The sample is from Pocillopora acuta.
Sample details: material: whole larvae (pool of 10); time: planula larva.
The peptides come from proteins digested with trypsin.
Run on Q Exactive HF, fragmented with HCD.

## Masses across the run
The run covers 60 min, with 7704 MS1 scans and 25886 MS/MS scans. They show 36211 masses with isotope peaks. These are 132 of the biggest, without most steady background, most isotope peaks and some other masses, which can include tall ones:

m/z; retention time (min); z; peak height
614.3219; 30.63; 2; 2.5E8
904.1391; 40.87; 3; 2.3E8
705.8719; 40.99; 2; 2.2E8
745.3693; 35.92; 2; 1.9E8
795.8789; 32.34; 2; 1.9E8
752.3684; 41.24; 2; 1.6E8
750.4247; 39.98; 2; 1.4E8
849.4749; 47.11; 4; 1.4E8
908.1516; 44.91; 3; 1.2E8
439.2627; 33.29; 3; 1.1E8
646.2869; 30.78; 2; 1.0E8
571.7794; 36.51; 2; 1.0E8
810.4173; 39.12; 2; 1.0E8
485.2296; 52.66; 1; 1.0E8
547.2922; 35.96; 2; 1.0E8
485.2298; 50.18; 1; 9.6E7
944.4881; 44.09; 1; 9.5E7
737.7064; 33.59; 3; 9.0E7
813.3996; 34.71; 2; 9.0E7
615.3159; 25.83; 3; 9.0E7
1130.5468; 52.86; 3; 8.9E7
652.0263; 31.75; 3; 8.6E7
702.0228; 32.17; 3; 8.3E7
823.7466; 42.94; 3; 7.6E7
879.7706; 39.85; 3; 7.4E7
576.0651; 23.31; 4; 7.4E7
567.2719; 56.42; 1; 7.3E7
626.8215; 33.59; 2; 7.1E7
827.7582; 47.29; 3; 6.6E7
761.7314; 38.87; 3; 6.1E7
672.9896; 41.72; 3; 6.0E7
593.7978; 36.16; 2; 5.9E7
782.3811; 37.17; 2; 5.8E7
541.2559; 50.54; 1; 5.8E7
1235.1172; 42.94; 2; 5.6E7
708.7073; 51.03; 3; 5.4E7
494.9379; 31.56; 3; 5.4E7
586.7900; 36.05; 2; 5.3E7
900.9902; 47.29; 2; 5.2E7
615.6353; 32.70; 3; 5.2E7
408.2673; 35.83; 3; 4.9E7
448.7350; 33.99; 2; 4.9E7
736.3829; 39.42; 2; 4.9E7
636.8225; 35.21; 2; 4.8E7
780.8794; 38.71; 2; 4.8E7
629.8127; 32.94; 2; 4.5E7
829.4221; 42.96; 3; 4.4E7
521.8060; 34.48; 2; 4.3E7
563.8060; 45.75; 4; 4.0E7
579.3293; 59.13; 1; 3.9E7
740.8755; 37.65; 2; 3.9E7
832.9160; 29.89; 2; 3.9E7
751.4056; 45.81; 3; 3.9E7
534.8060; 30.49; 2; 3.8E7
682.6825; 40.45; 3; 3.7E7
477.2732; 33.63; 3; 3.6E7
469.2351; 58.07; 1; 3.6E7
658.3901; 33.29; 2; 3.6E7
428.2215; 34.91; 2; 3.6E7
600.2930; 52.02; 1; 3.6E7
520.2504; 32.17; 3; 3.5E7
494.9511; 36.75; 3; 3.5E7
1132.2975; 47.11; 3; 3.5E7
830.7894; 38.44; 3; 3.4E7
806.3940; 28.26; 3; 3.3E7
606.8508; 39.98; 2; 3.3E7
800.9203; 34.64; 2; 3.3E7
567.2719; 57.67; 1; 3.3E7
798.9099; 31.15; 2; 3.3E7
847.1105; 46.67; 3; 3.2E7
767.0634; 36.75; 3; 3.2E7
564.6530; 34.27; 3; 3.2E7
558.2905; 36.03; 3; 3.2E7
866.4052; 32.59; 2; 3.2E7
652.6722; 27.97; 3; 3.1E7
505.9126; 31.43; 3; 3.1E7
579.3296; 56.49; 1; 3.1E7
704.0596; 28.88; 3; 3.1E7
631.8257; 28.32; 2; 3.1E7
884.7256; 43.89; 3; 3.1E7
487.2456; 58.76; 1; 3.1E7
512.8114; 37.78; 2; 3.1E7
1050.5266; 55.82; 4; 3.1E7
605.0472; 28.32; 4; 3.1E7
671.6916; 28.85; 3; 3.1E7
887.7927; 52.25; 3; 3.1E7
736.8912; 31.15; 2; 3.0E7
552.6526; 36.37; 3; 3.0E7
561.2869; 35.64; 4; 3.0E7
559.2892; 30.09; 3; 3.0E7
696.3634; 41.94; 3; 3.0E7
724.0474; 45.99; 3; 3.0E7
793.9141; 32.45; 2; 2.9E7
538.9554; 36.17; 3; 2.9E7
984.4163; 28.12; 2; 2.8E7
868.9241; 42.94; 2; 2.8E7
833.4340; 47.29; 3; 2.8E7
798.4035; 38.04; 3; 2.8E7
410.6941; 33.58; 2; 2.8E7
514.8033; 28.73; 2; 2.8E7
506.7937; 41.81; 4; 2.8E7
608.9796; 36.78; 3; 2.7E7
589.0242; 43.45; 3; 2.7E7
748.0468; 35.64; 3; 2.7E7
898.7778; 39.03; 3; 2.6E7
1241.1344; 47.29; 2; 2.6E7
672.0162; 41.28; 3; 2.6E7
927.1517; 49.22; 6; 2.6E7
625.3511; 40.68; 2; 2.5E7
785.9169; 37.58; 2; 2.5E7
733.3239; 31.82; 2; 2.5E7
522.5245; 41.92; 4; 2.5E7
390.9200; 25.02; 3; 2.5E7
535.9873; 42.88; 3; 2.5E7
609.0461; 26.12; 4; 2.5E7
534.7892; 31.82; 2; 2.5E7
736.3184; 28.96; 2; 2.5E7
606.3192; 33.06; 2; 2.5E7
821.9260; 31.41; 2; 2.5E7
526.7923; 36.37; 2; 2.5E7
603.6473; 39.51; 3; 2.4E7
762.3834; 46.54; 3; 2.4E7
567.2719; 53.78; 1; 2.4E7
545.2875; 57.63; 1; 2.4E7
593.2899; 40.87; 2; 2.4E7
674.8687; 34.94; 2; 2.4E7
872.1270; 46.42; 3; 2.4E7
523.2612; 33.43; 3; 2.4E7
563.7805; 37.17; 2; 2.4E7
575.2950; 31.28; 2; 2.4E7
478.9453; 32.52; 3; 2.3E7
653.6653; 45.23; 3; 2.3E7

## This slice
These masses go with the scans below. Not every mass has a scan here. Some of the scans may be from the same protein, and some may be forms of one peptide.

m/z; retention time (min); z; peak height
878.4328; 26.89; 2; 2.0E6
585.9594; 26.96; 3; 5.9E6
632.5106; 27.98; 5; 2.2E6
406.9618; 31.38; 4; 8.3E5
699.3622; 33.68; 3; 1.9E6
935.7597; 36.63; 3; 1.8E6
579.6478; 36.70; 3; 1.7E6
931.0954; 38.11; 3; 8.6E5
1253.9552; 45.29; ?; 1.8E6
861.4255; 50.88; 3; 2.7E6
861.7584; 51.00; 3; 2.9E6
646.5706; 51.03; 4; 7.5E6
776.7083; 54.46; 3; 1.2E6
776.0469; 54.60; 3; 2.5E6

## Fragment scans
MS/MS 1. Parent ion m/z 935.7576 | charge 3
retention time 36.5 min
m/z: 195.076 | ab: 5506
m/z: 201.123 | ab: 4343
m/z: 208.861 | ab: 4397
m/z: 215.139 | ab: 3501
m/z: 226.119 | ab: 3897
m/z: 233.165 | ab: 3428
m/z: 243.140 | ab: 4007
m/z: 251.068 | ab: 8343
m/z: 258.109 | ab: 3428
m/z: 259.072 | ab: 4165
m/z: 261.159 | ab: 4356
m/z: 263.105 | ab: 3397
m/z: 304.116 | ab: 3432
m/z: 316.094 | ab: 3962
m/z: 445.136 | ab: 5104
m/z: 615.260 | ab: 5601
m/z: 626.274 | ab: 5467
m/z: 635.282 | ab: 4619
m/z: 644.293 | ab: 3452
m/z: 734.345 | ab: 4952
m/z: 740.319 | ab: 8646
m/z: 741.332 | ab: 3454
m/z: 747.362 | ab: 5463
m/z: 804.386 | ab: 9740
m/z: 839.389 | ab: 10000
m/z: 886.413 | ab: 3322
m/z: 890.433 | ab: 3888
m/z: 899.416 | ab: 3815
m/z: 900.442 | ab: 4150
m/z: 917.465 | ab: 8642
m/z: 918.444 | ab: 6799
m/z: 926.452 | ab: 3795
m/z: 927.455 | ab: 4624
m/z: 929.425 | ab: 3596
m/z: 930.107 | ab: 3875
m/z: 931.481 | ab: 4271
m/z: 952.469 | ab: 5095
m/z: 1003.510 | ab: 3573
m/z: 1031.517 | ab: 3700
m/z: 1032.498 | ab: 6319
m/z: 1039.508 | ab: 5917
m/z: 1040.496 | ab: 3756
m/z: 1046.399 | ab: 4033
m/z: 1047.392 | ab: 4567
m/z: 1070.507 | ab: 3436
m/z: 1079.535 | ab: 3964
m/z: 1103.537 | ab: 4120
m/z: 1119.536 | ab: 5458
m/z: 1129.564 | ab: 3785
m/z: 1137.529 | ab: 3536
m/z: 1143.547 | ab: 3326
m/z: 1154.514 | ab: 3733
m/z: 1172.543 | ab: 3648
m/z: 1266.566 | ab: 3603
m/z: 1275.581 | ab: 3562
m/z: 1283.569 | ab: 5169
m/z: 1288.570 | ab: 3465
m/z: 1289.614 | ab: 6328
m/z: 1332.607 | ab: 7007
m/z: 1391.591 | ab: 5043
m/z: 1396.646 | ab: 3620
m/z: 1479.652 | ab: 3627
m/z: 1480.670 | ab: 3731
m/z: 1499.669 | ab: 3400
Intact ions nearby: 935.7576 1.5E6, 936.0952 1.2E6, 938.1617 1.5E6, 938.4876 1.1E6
First choice: QM[+15.9949]GEADDSLTKLCIEDSIVNKNYDS selected as M+1 (0.75); alternatively Q[+0.9840]M[+15.9949]GEADDSLTKLCIEDSIVNKNYDS (0.15)
Source protein: 40S ribosomal protein S21 (pdam_00003718, A0A3M6UEI4, Pocillopora damicornis)
Matched peaks, assuming the first: y5 626.274, y6 740.319, y7 839.389, y8 952.469, y9 1039.508, y10 1154.514, y11 1283.569, y12 1396.646, y13 1499.669, y11-NH3 1266.566, y13-H2O++ 741.332, y19-NH3++ 1070.507, b2-NH3 259.072, b3-NH3 316.094, b4-NH3 445.136, b10-H2O 1046.399, b10-NH3 1047.392, b12-NH3 1288.570, b12-H2O++ 644.293, b13-NH3 1391.591, precursor-H2O+++ 929.425, internal GEA 258.109

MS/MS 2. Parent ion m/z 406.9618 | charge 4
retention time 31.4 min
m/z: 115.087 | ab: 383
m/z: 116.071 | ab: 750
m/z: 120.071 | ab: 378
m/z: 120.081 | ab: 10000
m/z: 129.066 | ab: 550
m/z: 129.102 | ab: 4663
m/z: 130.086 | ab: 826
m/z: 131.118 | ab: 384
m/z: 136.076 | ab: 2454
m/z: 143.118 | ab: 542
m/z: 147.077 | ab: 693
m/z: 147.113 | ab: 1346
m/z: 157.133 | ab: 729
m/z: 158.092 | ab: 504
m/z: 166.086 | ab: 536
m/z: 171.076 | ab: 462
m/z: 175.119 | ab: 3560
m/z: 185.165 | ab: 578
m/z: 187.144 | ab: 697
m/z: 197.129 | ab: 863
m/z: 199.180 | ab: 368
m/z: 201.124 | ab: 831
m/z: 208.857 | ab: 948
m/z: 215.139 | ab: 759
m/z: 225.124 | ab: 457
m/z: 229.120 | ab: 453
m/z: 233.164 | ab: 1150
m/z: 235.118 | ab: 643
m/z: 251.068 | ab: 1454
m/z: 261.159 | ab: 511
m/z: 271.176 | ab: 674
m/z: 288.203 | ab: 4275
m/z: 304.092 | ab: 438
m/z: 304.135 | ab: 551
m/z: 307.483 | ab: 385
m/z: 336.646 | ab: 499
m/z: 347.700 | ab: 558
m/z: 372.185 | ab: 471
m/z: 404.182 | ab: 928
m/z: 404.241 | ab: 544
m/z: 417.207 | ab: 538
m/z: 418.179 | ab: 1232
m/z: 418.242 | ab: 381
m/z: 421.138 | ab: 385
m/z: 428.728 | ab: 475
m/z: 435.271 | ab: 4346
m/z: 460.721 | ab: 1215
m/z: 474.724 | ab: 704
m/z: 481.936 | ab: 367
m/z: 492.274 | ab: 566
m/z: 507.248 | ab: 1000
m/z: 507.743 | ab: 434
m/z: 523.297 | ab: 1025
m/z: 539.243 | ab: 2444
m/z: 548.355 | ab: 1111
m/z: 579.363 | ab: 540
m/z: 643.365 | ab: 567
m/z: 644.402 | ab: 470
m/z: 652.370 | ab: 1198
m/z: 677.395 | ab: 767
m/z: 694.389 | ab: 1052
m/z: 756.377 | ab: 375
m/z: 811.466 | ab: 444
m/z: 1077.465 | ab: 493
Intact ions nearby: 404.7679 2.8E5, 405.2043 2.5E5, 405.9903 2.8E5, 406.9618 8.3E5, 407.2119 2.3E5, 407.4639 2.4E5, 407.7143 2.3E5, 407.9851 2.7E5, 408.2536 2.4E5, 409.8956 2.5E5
First choice: SSM[+15.9949]GHRYIELFLR (0.99)
Source protein: RRM domain-containing protein (pdam_00004046, A0A3M6UC51, Pocillopora damicornis)
Matched peaks: y1 175.119, y2 288.203, y3 435.271, y4 548.355, y5 677.395, y10++ 652.370, b6++ 336.646, b7++ 418.179, b8++ 474.724, b9++ 539.243, y1-NH3 158.092, y2-NH3 271.176, y3-NH3 418.242, y10-H2O++ 643.365, b3-H2O 304.092, a2 147.077, internal LF-CO 233.164, internal LF 261.159, Imm-F 120.081, Imm-Y 136.076

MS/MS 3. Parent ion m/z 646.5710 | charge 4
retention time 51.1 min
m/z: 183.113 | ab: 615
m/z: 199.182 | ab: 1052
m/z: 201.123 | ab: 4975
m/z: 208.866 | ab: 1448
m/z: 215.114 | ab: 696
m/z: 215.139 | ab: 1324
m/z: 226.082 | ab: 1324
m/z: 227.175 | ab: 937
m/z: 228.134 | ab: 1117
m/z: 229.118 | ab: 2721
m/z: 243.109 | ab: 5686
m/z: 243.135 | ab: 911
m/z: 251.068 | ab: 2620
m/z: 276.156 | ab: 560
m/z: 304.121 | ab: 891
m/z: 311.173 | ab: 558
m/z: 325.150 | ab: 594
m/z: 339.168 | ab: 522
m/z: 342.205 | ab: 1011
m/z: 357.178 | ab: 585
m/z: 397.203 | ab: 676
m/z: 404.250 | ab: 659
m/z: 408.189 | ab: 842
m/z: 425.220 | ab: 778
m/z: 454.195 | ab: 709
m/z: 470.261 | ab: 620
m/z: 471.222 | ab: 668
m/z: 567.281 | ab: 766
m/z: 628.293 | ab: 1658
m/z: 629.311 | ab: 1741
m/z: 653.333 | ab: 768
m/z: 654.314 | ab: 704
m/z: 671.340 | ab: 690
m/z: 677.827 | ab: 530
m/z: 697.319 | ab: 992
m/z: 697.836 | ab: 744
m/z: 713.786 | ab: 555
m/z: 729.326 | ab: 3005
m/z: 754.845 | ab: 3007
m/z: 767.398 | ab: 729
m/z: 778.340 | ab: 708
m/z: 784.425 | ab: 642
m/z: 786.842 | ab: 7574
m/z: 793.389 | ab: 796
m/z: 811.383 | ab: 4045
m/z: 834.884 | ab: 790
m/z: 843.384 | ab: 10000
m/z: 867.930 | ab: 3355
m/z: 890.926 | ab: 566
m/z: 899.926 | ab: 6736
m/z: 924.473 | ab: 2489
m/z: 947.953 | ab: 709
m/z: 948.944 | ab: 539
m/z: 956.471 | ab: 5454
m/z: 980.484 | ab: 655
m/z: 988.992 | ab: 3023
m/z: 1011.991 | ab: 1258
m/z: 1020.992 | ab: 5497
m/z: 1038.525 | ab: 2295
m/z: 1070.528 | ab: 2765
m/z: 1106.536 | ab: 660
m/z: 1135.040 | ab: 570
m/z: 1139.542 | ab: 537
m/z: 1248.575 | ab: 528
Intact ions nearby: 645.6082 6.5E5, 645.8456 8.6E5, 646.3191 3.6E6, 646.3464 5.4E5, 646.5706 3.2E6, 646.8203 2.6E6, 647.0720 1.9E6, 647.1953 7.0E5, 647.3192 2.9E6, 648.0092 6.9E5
First choice: SLNGAVELLLGCFREEDGQM[+15.9949]KEK selected as M+1 (0.90)
Source protein: IMS import disulfide relay-system CHCH-CHCH-like Cx9C domain-containing protein (pdam_00004326, A0A3M6T8D6, Pocillopora damicornis)
Matched peaks: y2 276.156, y3 404.250, y13++ 786.842, y14++ 843.384, y15++ 899.926, y16++ 956.471, y17++ 1020.992, y18++ 1070.528, b2 201.123, b7 671.340, b8 784.425, y13-CH4SO++ 754.845, y13-NH3++ 778.340, y14-CH4SO++ 811.383, y14-NH3++ 834.884, y15-CH4SO++ 867.930, y15-H2O++ 890.926, y16-CH4SO++ 924.473, y16-NH3++ 947.953, y17-CH4SO++ 988.992, y17-H2O++ 1011.991, y18-CH4SO++ 1038.525, b2-H2O 183.113, b5-H2O 425.220, b7-H2O 653.333, b7-NH3 654.314, b8-NH3 767.398, internal LL-CO 199.182, internal EL-CO 215.139, internal LL 227.175, internal LN 228.134, internal VE 229.118, internal NGA 243.109, internal EL 243.135, internal VEL 342.205, internal GAVE 357.178

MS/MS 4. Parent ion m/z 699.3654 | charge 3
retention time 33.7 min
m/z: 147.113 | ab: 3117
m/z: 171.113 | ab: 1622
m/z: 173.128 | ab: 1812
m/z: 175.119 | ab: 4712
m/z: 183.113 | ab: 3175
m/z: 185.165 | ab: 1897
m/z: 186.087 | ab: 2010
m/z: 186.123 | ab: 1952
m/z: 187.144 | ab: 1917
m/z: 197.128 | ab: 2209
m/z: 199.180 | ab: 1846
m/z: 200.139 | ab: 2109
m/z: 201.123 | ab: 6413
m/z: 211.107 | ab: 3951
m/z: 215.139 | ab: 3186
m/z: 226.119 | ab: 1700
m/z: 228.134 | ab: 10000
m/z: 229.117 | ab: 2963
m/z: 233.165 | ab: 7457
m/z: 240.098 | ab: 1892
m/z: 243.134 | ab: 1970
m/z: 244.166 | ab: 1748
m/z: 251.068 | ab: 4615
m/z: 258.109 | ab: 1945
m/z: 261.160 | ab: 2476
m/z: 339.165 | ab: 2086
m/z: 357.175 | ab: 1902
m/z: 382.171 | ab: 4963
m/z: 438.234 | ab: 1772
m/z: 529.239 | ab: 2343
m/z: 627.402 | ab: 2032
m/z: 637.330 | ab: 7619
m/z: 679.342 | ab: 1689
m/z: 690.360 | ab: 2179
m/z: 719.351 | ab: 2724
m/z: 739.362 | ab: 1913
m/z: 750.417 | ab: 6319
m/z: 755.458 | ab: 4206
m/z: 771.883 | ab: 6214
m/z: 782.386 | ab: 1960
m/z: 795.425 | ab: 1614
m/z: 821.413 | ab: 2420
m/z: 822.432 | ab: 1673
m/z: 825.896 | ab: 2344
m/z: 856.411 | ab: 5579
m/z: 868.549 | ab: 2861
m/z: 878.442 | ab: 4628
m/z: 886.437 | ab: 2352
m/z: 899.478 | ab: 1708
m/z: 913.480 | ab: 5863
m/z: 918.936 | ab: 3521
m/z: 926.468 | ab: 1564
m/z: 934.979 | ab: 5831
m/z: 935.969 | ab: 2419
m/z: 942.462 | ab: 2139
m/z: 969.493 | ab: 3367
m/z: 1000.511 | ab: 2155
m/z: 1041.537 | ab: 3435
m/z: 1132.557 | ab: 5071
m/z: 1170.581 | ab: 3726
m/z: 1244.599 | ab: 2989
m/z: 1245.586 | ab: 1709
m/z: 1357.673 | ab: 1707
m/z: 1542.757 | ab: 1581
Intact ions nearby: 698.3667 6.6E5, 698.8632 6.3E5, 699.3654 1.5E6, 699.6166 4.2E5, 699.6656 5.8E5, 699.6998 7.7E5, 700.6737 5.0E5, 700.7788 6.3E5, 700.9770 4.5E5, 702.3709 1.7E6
First choice: VQLNVGQIDETGRFTGSFK (0.99)
Source protein: 40S ribosomal protein S21 (pdam_00003718, A0A3M6UEI4, Pocillopora damicornis)
Matched peaks: y1 147.113, y4 438.234, y8 899.478, y9 1000.511, y11 1244.599, y12 1357.673, y12++ 679.342, y14 1542.757, y14++ 771.883, y15++ 821.413, y16++ 878.442, y17++ 934.979, b2 228.134, y17-NH3++ 926.468, b2-NH3 211.107, a2 200.139, internal QID 357.175

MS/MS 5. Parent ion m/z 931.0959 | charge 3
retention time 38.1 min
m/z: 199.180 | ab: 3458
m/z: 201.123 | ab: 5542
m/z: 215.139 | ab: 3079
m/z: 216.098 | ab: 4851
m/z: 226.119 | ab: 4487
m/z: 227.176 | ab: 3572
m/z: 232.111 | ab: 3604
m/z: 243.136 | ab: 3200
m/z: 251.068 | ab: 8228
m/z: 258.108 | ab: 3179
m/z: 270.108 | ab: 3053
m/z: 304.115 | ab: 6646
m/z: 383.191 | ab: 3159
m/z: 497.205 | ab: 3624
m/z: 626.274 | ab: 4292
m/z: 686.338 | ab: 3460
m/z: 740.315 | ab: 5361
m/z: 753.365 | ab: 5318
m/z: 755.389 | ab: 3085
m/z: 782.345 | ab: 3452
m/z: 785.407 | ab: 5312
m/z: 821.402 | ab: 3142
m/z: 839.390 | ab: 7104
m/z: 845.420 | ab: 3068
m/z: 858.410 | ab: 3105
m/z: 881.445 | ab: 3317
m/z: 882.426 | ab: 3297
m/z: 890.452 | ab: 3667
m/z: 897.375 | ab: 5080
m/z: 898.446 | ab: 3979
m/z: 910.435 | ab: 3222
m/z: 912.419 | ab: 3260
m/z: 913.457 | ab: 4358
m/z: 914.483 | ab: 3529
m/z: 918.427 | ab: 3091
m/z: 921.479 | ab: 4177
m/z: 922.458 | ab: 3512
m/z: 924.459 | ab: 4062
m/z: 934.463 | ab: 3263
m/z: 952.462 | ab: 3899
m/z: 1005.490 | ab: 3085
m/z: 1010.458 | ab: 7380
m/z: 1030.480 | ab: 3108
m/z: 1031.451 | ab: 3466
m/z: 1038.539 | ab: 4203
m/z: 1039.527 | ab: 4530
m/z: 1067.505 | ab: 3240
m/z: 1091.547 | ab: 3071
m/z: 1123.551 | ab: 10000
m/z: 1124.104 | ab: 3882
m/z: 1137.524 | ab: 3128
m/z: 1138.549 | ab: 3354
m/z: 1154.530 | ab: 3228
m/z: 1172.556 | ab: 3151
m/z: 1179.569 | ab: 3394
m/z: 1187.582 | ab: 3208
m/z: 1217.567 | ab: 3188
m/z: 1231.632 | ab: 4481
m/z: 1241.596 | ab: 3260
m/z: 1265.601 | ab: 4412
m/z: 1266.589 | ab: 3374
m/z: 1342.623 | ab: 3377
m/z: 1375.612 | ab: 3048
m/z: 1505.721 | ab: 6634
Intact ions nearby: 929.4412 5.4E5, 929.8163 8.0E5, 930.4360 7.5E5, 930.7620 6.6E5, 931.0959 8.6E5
First choice: QMGEADDSLTKLCIEDSIVNKNYDS selected as M+3 (0.85); alternatively none of these (0.15)
Source protein: 40S ribosomal protein S21 (pdam_00003718, A0A3M6UEI4, Pocillopora damicornis)
Matched peaks: y5 626.274, y6 740.315, y7 839.390, y8 952.462, y10 1154.530, b14 1505.721, b14++ 753.365, y8-H2O 934.463, y10-NH3 1137.524, b13-NH3 1375.612, a2 232.111

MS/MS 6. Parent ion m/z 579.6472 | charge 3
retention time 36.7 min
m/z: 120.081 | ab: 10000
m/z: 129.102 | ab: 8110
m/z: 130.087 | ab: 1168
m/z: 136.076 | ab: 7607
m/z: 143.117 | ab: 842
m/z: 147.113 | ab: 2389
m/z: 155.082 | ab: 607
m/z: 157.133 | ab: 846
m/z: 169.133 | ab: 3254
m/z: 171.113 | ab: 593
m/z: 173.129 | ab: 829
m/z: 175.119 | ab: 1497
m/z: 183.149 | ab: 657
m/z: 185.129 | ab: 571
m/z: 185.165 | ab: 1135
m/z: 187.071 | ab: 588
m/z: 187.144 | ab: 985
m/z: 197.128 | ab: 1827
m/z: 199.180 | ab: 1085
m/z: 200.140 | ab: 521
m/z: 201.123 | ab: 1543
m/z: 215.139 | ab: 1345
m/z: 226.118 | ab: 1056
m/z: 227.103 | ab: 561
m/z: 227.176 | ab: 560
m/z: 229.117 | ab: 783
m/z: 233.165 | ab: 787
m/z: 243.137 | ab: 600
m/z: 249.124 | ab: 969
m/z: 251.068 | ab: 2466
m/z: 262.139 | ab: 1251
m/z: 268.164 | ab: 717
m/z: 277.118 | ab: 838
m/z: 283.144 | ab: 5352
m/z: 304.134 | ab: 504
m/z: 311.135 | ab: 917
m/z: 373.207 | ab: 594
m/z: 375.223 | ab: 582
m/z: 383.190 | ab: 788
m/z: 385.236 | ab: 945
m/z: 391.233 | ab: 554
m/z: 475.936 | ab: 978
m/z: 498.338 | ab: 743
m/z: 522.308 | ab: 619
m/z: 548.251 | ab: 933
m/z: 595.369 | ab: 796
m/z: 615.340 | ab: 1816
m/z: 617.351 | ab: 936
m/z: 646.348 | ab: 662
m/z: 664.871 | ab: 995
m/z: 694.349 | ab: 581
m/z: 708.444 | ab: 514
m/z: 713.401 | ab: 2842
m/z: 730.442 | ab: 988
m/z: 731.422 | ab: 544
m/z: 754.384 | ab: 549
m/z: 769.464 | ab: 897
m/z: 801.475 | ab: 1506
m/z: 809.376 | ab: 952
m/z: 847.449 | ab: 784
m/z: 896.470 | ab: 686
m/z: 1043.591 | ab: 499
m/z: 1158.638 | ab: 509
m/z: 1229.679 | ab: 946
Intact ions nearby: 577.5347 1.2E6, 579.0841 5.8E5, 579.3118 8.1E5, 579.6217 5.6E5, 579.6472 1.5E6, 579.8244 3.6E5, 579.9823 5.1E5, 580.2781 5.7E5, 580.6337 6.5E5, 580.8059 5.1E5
First choice: YFPVADNKAIELLDK selected as M+1 (0.99)
Source protein: Mitogen-activated protein kinase (pdam_00020223, A0A3M6TX07, Pocillopora damicornis)
Matched peaks: y1 147.113, y2 262.139, y3 375.223, y5 617.351, y7 801.475, y9++ 522.308, y10 1158.638, y11 1229.679, y11++ 615.340, y12++ 664.871, y13++ 713.401, y13+++ 475.936, y1-H2O 129.102, y1-NH3 130.087, a2 283.144, internal VA-CO 143.117, internal AI-CO 157.133, internal PV-CO 169.133, internal VA 171.113, internal AI 185.129, internal AD 187.071, internal PV 197.128, internal LL-CO 199.180, internal KA 200.140, internal LD-CO 201.123, internal LL 227.176, internal LD 229.117, internal PVA 268.164, internal PVAD 383.190, Imm-F 120.081, Imm-Y 136.076

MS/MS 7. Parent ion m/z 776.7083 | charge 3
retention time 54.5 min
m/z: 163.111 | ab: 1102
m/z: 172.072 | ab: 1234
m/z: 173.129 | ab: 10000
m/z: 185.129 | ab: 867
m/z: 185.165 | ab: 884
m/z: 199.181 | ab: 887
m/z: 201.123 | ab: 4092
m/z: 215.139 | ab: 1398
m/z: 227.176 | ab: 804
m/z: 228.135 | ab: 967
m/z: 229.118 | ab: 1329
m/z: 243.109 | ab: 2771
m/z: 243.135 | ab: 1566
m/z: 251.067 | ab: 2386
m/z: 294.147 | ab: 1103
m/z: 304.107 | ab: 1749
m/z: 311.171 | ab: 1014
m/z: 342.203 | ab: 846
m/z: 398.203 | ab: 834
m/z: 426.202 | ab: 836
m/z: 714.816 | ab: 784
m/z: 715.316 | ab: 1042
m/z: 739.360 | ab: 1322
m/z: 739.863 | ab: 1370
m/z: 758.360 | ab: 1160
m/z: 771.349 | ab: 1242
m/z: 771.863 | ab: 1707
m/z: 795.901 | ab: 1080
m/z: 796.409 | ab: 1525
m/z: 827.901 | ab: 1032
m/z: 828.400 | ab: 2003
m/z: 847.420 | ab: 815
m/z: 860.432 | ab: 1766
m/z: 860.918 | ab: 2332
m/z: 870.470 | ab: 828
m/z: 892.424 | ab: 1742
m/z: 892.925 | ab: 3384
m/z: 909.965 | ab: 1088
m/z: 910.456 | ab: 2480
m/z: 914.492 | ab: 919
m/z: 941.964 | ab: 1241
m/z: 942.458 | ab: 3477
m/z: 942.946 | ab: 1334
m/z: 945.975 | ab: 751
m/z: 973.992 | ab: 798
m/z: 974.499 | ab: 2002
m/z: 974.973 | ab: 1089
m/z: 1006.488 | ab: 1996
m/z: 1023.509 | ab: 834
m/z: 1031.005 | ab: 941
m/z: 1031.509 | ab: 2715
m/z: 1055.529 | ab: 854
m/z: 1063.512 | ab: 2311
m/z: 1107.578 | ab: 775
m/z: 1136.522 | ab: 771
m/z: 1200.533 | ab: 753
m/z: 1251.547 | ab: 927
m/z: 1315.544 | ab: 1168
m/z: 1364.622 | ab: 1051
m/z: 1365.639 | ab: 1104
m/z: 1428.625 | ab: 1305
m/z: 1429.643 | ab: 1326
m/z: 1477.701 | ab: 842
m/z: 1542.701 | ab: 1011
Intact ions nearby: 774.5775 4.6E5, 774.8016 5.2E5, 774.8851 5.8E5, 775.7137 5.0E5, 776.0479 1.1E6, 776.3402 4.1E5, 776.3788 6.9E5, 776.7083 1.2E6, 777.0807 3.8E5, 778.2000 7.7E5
First choice: SLN[+0.9840]GAVELLLGCFREEDGQM[+15.9949]K selected as M+2 (0.90)
Source protein: IMS import disulfide relay-system CHCH-CHCH-like Cx9C domain-containing protein (pdam_00004326, A0A3M6T8D6, Pocillopora damicornis)
Matched peaks: y2 294.147, y11 1315.544, y12 1428.625, y12++ 714.816, y14++ 827.901, y15++ 892.424, y16++ 941.964, b2 201.123, y11-CH4SO 1251.547, y12-CH4SO 1364.622, y14-CH4SO++ 795.901, b5-H2O 426.202, a2 173.129, internal GAV 228.135, internal VEL 342.203, y12++ isotope 715.316, y14-CH4SO++ isotope 796.409, y14++ isotope 828.400, y15++ isotope 892.925, y16++ isotope 942.458

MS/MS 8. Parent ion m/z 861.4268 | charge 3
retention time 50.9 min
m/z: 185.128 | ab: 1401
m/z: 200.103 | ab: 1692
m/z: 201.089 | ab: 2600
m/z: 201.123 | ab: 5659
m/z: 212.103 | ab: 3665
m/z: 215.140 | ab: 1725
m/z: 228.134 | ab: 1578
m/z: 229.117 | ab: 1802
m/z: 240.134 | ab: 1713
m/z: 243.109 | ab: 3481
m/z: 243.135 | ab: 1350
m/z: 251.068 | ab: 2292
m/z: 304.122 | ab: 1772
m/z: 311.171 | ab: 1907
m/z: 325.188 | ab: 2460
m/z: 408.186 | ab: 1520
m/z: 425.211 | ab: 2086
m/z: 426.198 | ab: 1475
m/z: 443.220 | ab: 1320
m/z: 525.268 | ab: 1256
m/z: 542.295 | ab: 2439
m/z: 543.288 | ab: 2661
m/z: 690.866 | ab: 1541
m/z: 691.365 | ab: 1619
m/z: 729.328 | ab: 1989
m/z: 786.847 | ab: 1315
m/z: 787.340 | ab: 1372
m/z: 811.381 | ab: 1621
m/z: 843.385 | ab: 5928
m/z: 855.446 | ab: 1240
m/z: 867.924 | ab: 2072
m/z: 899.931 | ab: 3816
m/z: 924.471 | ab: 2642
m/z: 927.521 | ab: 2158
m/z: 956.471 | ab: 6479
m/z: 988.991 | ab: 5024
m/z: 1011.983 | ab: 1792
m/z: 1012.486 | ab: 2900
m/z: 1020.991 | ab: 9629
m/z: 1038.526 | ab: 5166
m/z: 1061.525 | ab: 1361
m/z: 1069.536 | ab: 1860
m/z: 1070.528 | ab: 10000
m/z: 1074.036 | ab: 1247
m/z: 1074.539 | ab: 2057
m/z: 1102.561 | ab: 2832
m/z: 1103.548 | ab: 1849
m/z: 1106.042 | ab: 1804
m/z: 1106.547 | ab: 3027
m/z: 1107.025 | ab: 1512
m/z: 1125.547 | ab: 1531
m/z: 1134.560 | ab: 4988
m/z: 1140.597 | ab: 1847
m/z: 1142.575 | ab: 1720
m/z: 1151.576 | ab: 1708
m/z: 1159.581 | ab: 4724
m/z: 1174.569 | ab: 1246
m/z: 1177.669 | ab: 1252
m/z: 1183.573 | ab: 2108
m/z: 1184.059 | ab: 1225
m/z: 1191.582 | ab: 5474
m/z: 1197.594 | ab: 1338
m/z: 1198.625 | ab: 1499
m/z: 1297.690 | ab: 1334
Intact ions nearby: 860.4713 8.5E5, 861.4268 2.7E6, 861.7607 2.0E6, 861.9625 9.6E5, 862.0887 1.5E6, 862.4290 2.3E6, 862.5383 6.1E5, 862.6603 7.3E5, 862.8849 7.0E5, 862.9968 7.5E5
First choice: SLNGAVELLLGCFREEDGQM[+15.9949]KEK (0.90)
Source protein: IMS import disulfide relay-system CHCH-CHCH-like Cx9C domain-containing protein (pdam_00004326, A0A3M6T8D6, Pocillopora damicornis)
Matched peaks: y7++ 426.198, y13++ 786.847, y14++ 843.385, y15++ 899.931, y16++ 956.471, y17++ 1020.991, y18++ 1070.528, y19++ 1106.042, y20++ 1134.560, y21++ 1191.582, b2 201.123, b5 443.220, b6 542.295, y15-CH4SO++ 867.924, y16-CH4SO++ 924.471, y17-CH4SO++ 988.991, y17-H2O++ 1011.983, y17-NH3++ 1012.486, y18-CH4SO++ 1038.526, y18-H2O++ 1061.525, y20-CH4SO++ 1102.561, y20-H2O++ 1125.547, y21-CH4SO++ 1159.581, b5-H2O 425.211, b6-NH3 525.268, internal EL-CO 215.140, internal LN 228.134, internal VE 229.117, internal NGA 243.109, internal EL 243.135, y19++ isotope 1106.547

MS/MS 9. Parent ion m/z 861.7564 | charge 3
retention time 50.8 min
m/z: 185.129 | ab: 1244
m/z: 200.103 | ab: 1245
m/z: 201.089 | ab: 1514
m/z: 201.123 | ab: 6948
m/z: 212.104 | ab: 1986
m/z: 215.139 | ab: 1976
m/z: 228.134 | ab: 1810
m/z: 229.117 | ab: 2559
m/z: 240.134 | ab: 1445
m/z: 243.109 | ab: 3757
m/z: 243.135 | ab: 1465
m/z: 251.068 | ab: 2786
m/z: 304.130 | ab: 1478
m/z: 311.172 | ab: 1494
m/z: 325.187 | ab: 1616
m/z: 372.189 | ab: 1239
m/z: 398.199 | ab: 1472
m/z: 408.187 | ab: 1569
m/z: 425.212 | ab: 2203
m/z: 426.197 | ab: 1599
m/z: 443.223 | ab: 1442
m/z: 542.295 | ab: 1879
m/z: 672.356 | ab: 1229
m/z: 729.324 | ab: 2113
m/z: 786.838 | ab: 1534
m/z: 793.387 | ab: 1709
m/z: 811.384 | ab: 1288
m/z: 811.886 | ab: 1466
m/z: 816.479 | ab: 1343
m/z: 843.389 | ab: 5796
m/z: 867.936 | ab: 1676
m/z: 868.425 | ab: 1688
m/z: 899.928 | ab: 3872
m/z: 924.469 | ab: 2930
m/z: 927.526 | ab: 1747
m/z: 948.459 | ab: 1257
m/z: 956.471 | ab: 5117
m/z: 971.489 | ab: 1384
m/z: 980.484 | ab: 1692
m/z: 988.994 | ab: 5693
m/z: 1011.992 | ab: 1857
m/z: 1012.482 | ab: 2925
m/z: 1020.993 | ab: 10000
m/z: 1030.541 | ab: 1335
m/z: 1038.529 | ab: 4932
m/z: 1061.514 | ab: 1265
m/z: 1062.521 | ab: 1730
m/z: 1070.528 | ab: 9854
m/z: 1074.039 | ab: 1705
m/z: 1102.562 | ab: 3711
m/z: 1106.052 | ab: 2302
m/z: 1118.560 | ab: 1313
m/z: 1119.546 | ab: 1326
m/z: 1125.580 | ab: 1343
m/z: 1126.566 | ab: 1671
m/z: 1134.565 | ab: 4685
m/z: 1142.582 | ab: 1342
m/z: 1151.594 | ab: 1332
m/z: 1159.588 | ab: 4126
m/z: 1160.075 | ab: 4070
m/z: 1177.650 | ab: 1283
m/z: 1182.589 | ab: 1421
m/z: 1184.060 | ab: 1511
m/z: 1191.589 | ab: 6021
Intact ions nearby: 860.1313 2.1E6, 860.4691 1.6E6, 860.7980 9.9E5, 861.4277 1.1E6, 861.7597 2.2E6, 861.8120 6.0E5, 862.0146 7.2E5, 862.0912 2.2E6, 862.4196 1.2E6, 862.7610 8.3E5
First choice: SLNGAVELLLGCFREEDGQM[+15.9949]KEK selected as M+1 (0.90)
Source protein: IMS import disulfide relay-system CHCH-CHCH-like Cx9C domain-containing protein (pdam_00004326, A0A3M6T8D6, Pocillopora damicornis)
Matched peaks: y7++ 426.197, y13++ 786.838, y14++ 843.389, y15++ 899.928, y16++ 956.471, y17++ 1020.993, y18++ 1070.528, y19++ 1106.052, y20++ 1134.565, y21++ 1191.589, b2 201.123, b4 372.189, b5 443.223, b6 542.295, y14-CH4SO++ 811.384, y15-CH4SO++ 867.936, y16-CH4SO++ 924.469, y17-CH4SO++ 988.994, y17-H2O++ 1011.992, y17-NH3++ 1012.482, y18-CH4SO++ 1038.529, y18-H2O++ 1061.514, y20-CH4SO++ 1102.562, y21-H2O++ 1182.589, b5-H2O 425.212, internal EL-CO 215.139, internal LN 228.134, internal VE 229.117, internal NGA 243.109, internal EL 243.135, y14-CH4SO++ isotope 811.886

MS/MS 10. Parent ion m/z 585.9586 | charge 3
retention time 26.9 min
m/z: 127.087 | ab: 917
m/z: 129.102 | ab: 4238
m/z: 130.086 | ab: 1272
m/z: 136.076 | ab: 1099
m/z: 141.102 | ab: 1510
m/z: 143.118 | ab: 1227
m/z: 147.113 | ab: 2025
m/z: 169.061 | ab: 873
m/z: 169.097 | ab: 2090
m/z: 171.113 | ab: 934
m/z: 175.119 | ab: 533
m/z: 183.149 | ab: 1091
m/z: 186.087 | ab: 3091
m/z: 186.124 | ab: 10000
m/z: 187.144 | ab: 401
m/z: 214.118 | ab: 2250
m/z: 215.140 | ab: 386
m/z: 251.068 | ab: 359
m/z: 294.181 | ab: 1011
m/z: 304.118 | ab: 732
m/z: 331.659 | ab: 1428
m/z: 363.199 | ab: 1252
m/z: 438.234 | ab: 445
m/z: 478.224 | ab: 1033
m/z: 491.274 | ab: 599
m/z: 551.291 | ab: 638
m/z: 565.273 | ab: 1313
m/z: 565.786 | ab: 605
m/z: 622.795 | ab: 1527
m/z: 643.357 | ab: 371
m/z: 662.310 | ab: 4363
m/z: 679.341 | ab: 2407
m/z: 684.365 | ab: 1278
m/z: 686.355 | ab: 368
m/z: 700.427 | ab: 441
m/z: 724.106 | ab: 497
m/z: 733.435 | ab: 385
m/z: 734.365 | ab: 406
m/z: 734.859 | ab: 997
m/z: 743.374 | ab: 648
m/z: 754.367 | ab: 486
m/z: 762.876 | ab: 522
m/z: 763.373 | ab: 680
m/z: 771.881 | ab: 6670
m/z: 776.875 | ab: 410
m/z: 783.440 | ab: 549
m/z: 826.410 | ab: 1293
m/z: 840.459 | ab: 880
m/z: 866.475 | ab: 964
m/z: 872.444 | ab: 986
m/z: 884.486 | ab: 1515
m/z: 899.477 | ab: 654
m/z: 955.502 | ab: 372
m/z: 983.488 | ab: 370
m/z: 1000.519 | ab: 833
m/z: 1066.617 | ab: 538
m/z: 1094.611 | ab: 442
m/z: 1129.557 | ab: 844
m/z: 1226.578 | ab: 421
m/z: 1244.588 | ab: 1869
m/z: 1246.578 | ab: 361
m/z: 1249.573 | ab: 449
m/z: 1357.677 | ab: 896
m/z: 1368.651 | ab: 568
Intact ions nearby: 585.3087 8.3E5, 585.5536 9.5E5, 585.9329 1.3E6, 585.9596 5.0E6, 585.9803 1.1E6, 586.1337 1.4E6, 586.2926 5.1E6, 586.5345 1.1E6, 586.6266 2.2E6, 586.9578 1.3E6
Relative to scan 4, the neutral mass is about 340.22 Da lighter. Shared peaks include scan 4's y1, y4, y8, y9, y11, y12, y12++ and y14++.
First choice: NVGQIDETGRFTGSFK (0.99)
Source protein: 40S ribosomal protein S21 (pdam_00003718, A0A3M6UEI4, Pocillopora damicornis)
Matched peaks: y1 147.113, y2 294.181, y4 438.234, y6 686.355, y8 899.477, y9 1000.519, y10 1129.557, y11 1244.588, y11++ 622.795, y12 1357.677, y12++ 679.341, y13++ 743.374, y14++ 771.881, b2 214.118, y1-H2O 129.102, y1-NH3 130.086, y3-H2O 363.199, y9-NH3 983.488, y11-H2O 1226.578, y13-H2O++ 734.365, y13-NH3++ 734.859, y14-H2O++ 762.876, y14-NH3++ 763.373, a2 186.124, internal GQ 186.087

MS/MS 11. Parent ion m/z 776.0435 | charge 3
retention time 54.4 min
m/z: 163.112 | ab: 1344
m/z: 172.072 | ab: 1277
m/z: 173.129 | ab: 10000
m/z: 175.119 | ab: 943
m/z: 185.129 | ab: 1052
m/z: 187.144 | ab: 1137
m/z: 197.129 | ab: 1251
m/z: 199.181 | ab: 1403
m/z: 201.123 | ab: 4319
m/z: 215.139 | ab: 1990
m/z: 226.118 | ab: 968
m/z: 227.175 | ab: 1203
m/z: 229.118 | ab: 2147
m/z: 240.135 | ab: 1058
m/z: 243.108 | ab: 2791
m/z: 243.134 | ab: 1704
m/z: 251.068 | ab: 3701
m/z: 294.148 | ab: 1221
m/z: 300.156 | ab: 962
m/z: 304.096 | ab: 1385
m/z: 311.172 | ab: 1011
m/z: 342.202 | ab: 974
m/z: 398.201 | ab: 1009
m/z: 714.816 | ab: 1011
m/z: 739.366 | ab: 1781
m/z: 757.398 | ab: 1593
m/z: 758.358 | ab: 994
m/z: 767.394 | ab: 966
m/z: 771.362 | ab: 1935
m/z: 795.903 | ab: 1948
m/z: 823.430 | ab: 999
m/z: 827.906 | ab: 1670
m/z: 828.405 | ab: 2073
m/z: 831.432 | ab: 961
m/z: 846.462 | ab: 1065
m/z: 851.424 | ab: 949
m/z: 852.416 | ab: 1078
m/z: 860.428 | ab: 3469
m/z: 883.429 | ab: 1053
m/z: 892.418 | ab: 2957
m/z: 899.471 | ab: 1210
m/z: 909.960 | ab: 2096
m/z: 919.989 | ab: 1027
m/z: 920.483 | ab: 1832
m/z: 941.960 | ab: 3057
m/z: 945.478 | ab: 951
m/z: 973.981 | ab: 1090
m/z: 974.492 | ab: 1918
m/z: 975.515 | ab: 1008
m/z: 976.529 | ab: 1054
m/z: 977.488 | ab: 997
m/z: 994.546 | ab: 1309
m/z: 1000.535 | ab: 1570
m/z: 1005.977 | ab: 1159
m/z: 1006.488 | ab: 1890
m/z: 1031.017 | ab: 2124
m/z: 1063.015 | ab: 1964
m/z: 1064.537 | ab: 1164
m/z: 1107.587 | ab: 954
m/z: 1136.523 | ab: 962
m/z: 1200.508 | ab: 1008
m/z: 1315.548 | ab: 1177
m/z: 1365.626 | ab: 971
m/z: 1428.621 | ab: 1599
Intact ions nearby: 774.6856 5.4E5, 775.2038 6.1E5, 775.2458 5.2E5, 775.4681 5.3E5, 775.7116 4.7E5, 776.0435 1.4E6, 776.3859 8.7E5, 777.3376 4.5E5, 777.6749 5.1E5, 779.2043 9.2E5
First choice: SLNGAVELLLGCFREEDGQM[+15.9949]K selected as M+1 (0.70); alternatively SLN[+0.9840]GAVELLLGCFREEDGQM[+15.9949]K (0.20)
Source protein: IMS import disulfide relay-system CHCH-CHCH-like Cx9C domain-containing protein (pdam_00004326, A0A3M6T8D6, Pocillopora damicornis)
Matched peaks, assuming the first: y2 294.148, y11 1315.548, y12 1428.621, y12++ 714.816, y13++ 771.362, y14++ 827.906, y15++ 892.418, y16++ 941.960, y17++ 977.488, y18++ 1005.977, y19++ 1063.015, b2 201.123, y13-CH4SO++ 739.366, y14-CH4SO++ 795.903, y15-CH4SO++ 860.428, y15-H2O++ 883.429, y16-CH4SO++ 909.960, y17-CH4SO++ 945.478, y19-CH4SO++ 1031.017, b8-NH3 767.394, a2 173.129, internal NGA 243.108, internal AVE 300.156, internal VEL 342.202, y14++ isotope 828.405

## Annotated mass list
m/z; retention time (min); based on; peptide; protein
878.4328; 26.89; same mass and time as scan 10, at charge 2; NVGQIDETGRFTGSFK; 40S ribosomal protein S21 (A0A3M6UEI4)
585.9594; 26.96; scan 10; NVGQIDETGRFTGSFK; 40S ribosomal protein S21 (A0A3M6UEI4)
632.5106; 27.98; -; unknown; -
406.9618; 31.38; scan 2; SSM[+15.9949]GHRYIELFLR; RRM domain-containing protein (A0A3M6UC51)
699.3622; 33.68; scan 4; VQLNVGQIDETGRFTGSFK; 40S ribosomal protein S21 (A0A3M6UEI4)
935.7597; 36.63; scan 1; QM[+15.9949]GEADDSLTKLCIEDSIVNKNYDS selected as M+1 (uncertain); 40S ribosomal protein S21 (A0A3M6UEI4)
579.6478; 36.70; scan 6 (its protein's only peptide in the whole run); YFPVADNKAIELLDK selected as M+1; Mitogen-activated protein kinase (A0A3M6TX07) (rests on one peptide)
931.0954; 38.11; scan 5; QMGEADDSLTKLCIEDSIVNKNYDS selected as M+3; 40S ribosomal protein S21 (A0A3M6UEI4)
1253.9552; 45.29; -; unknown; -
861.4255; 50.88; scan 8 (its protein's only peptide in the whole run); SLNGAVELLLGCFREEDGQM[+15.9949]KEK; IMS import disulfide relay-system CHCH-CHCH-like Cx9C domain-containing protein (A0A3M6T8D6) (rests on one peptide)
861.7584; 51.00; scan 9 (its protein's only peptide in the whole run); SLNGAVELLLGCFREEDGQM[+15.9949]KEK selected as M+1; IMS import disulfide relay-system CHCH-CHCH-like Cx9C domain-containing protein (A0A3M6T8D6) (rests on one peptide)
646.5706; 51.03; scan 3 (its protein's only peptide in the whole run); SLNGAVELLLGCFREEDGQM[+15.9949]KEK selected as M+1; IMS import disulfide relay-system CHCH-CHCH-like Cx9C domain-containing protein (A0A3M6T8D6) (rests on one peptide)
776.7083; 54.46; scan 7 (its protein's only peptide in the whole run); SLN[+0.9840]GAVELLLGCFREEDGQM[+15.9949]K selected as M+2; IMS import disulfide relay-system CHCH-CHCH-like Cx9C domain-containing protein (A0A3M6T8D6) (rests on one peptide)
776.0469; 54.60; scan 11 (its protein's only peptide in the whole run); SLNGAVELLLGCFREEDGQM[+15.9949]K selected as M+1 (uncertain); IMS import disulfide relay-system CHCH-CHCH-like Cx9C domain-containing protein (A0A3M6T8D6) (rests on one peptide)

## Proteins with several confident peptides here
- Scans 1, 4, 5 and 10: 3 peptides of 40S ribosomal protein S21 (pdam_00003718, A0A3M6UEI4, Pocillopora damicornis). These scans cover residues 32-50 and 60-84 of its 84 residues.
- Scans 3, 7, 8, 9 and 11: 2 peptides of IMS import disulfide relay-system CHCH-CHCH-like Cx9C domain-containing protein (pdam_00004326, A0A3M6T8D6, Pocillopora damicornis). These scans cover residues 58-80 of its 139 residues.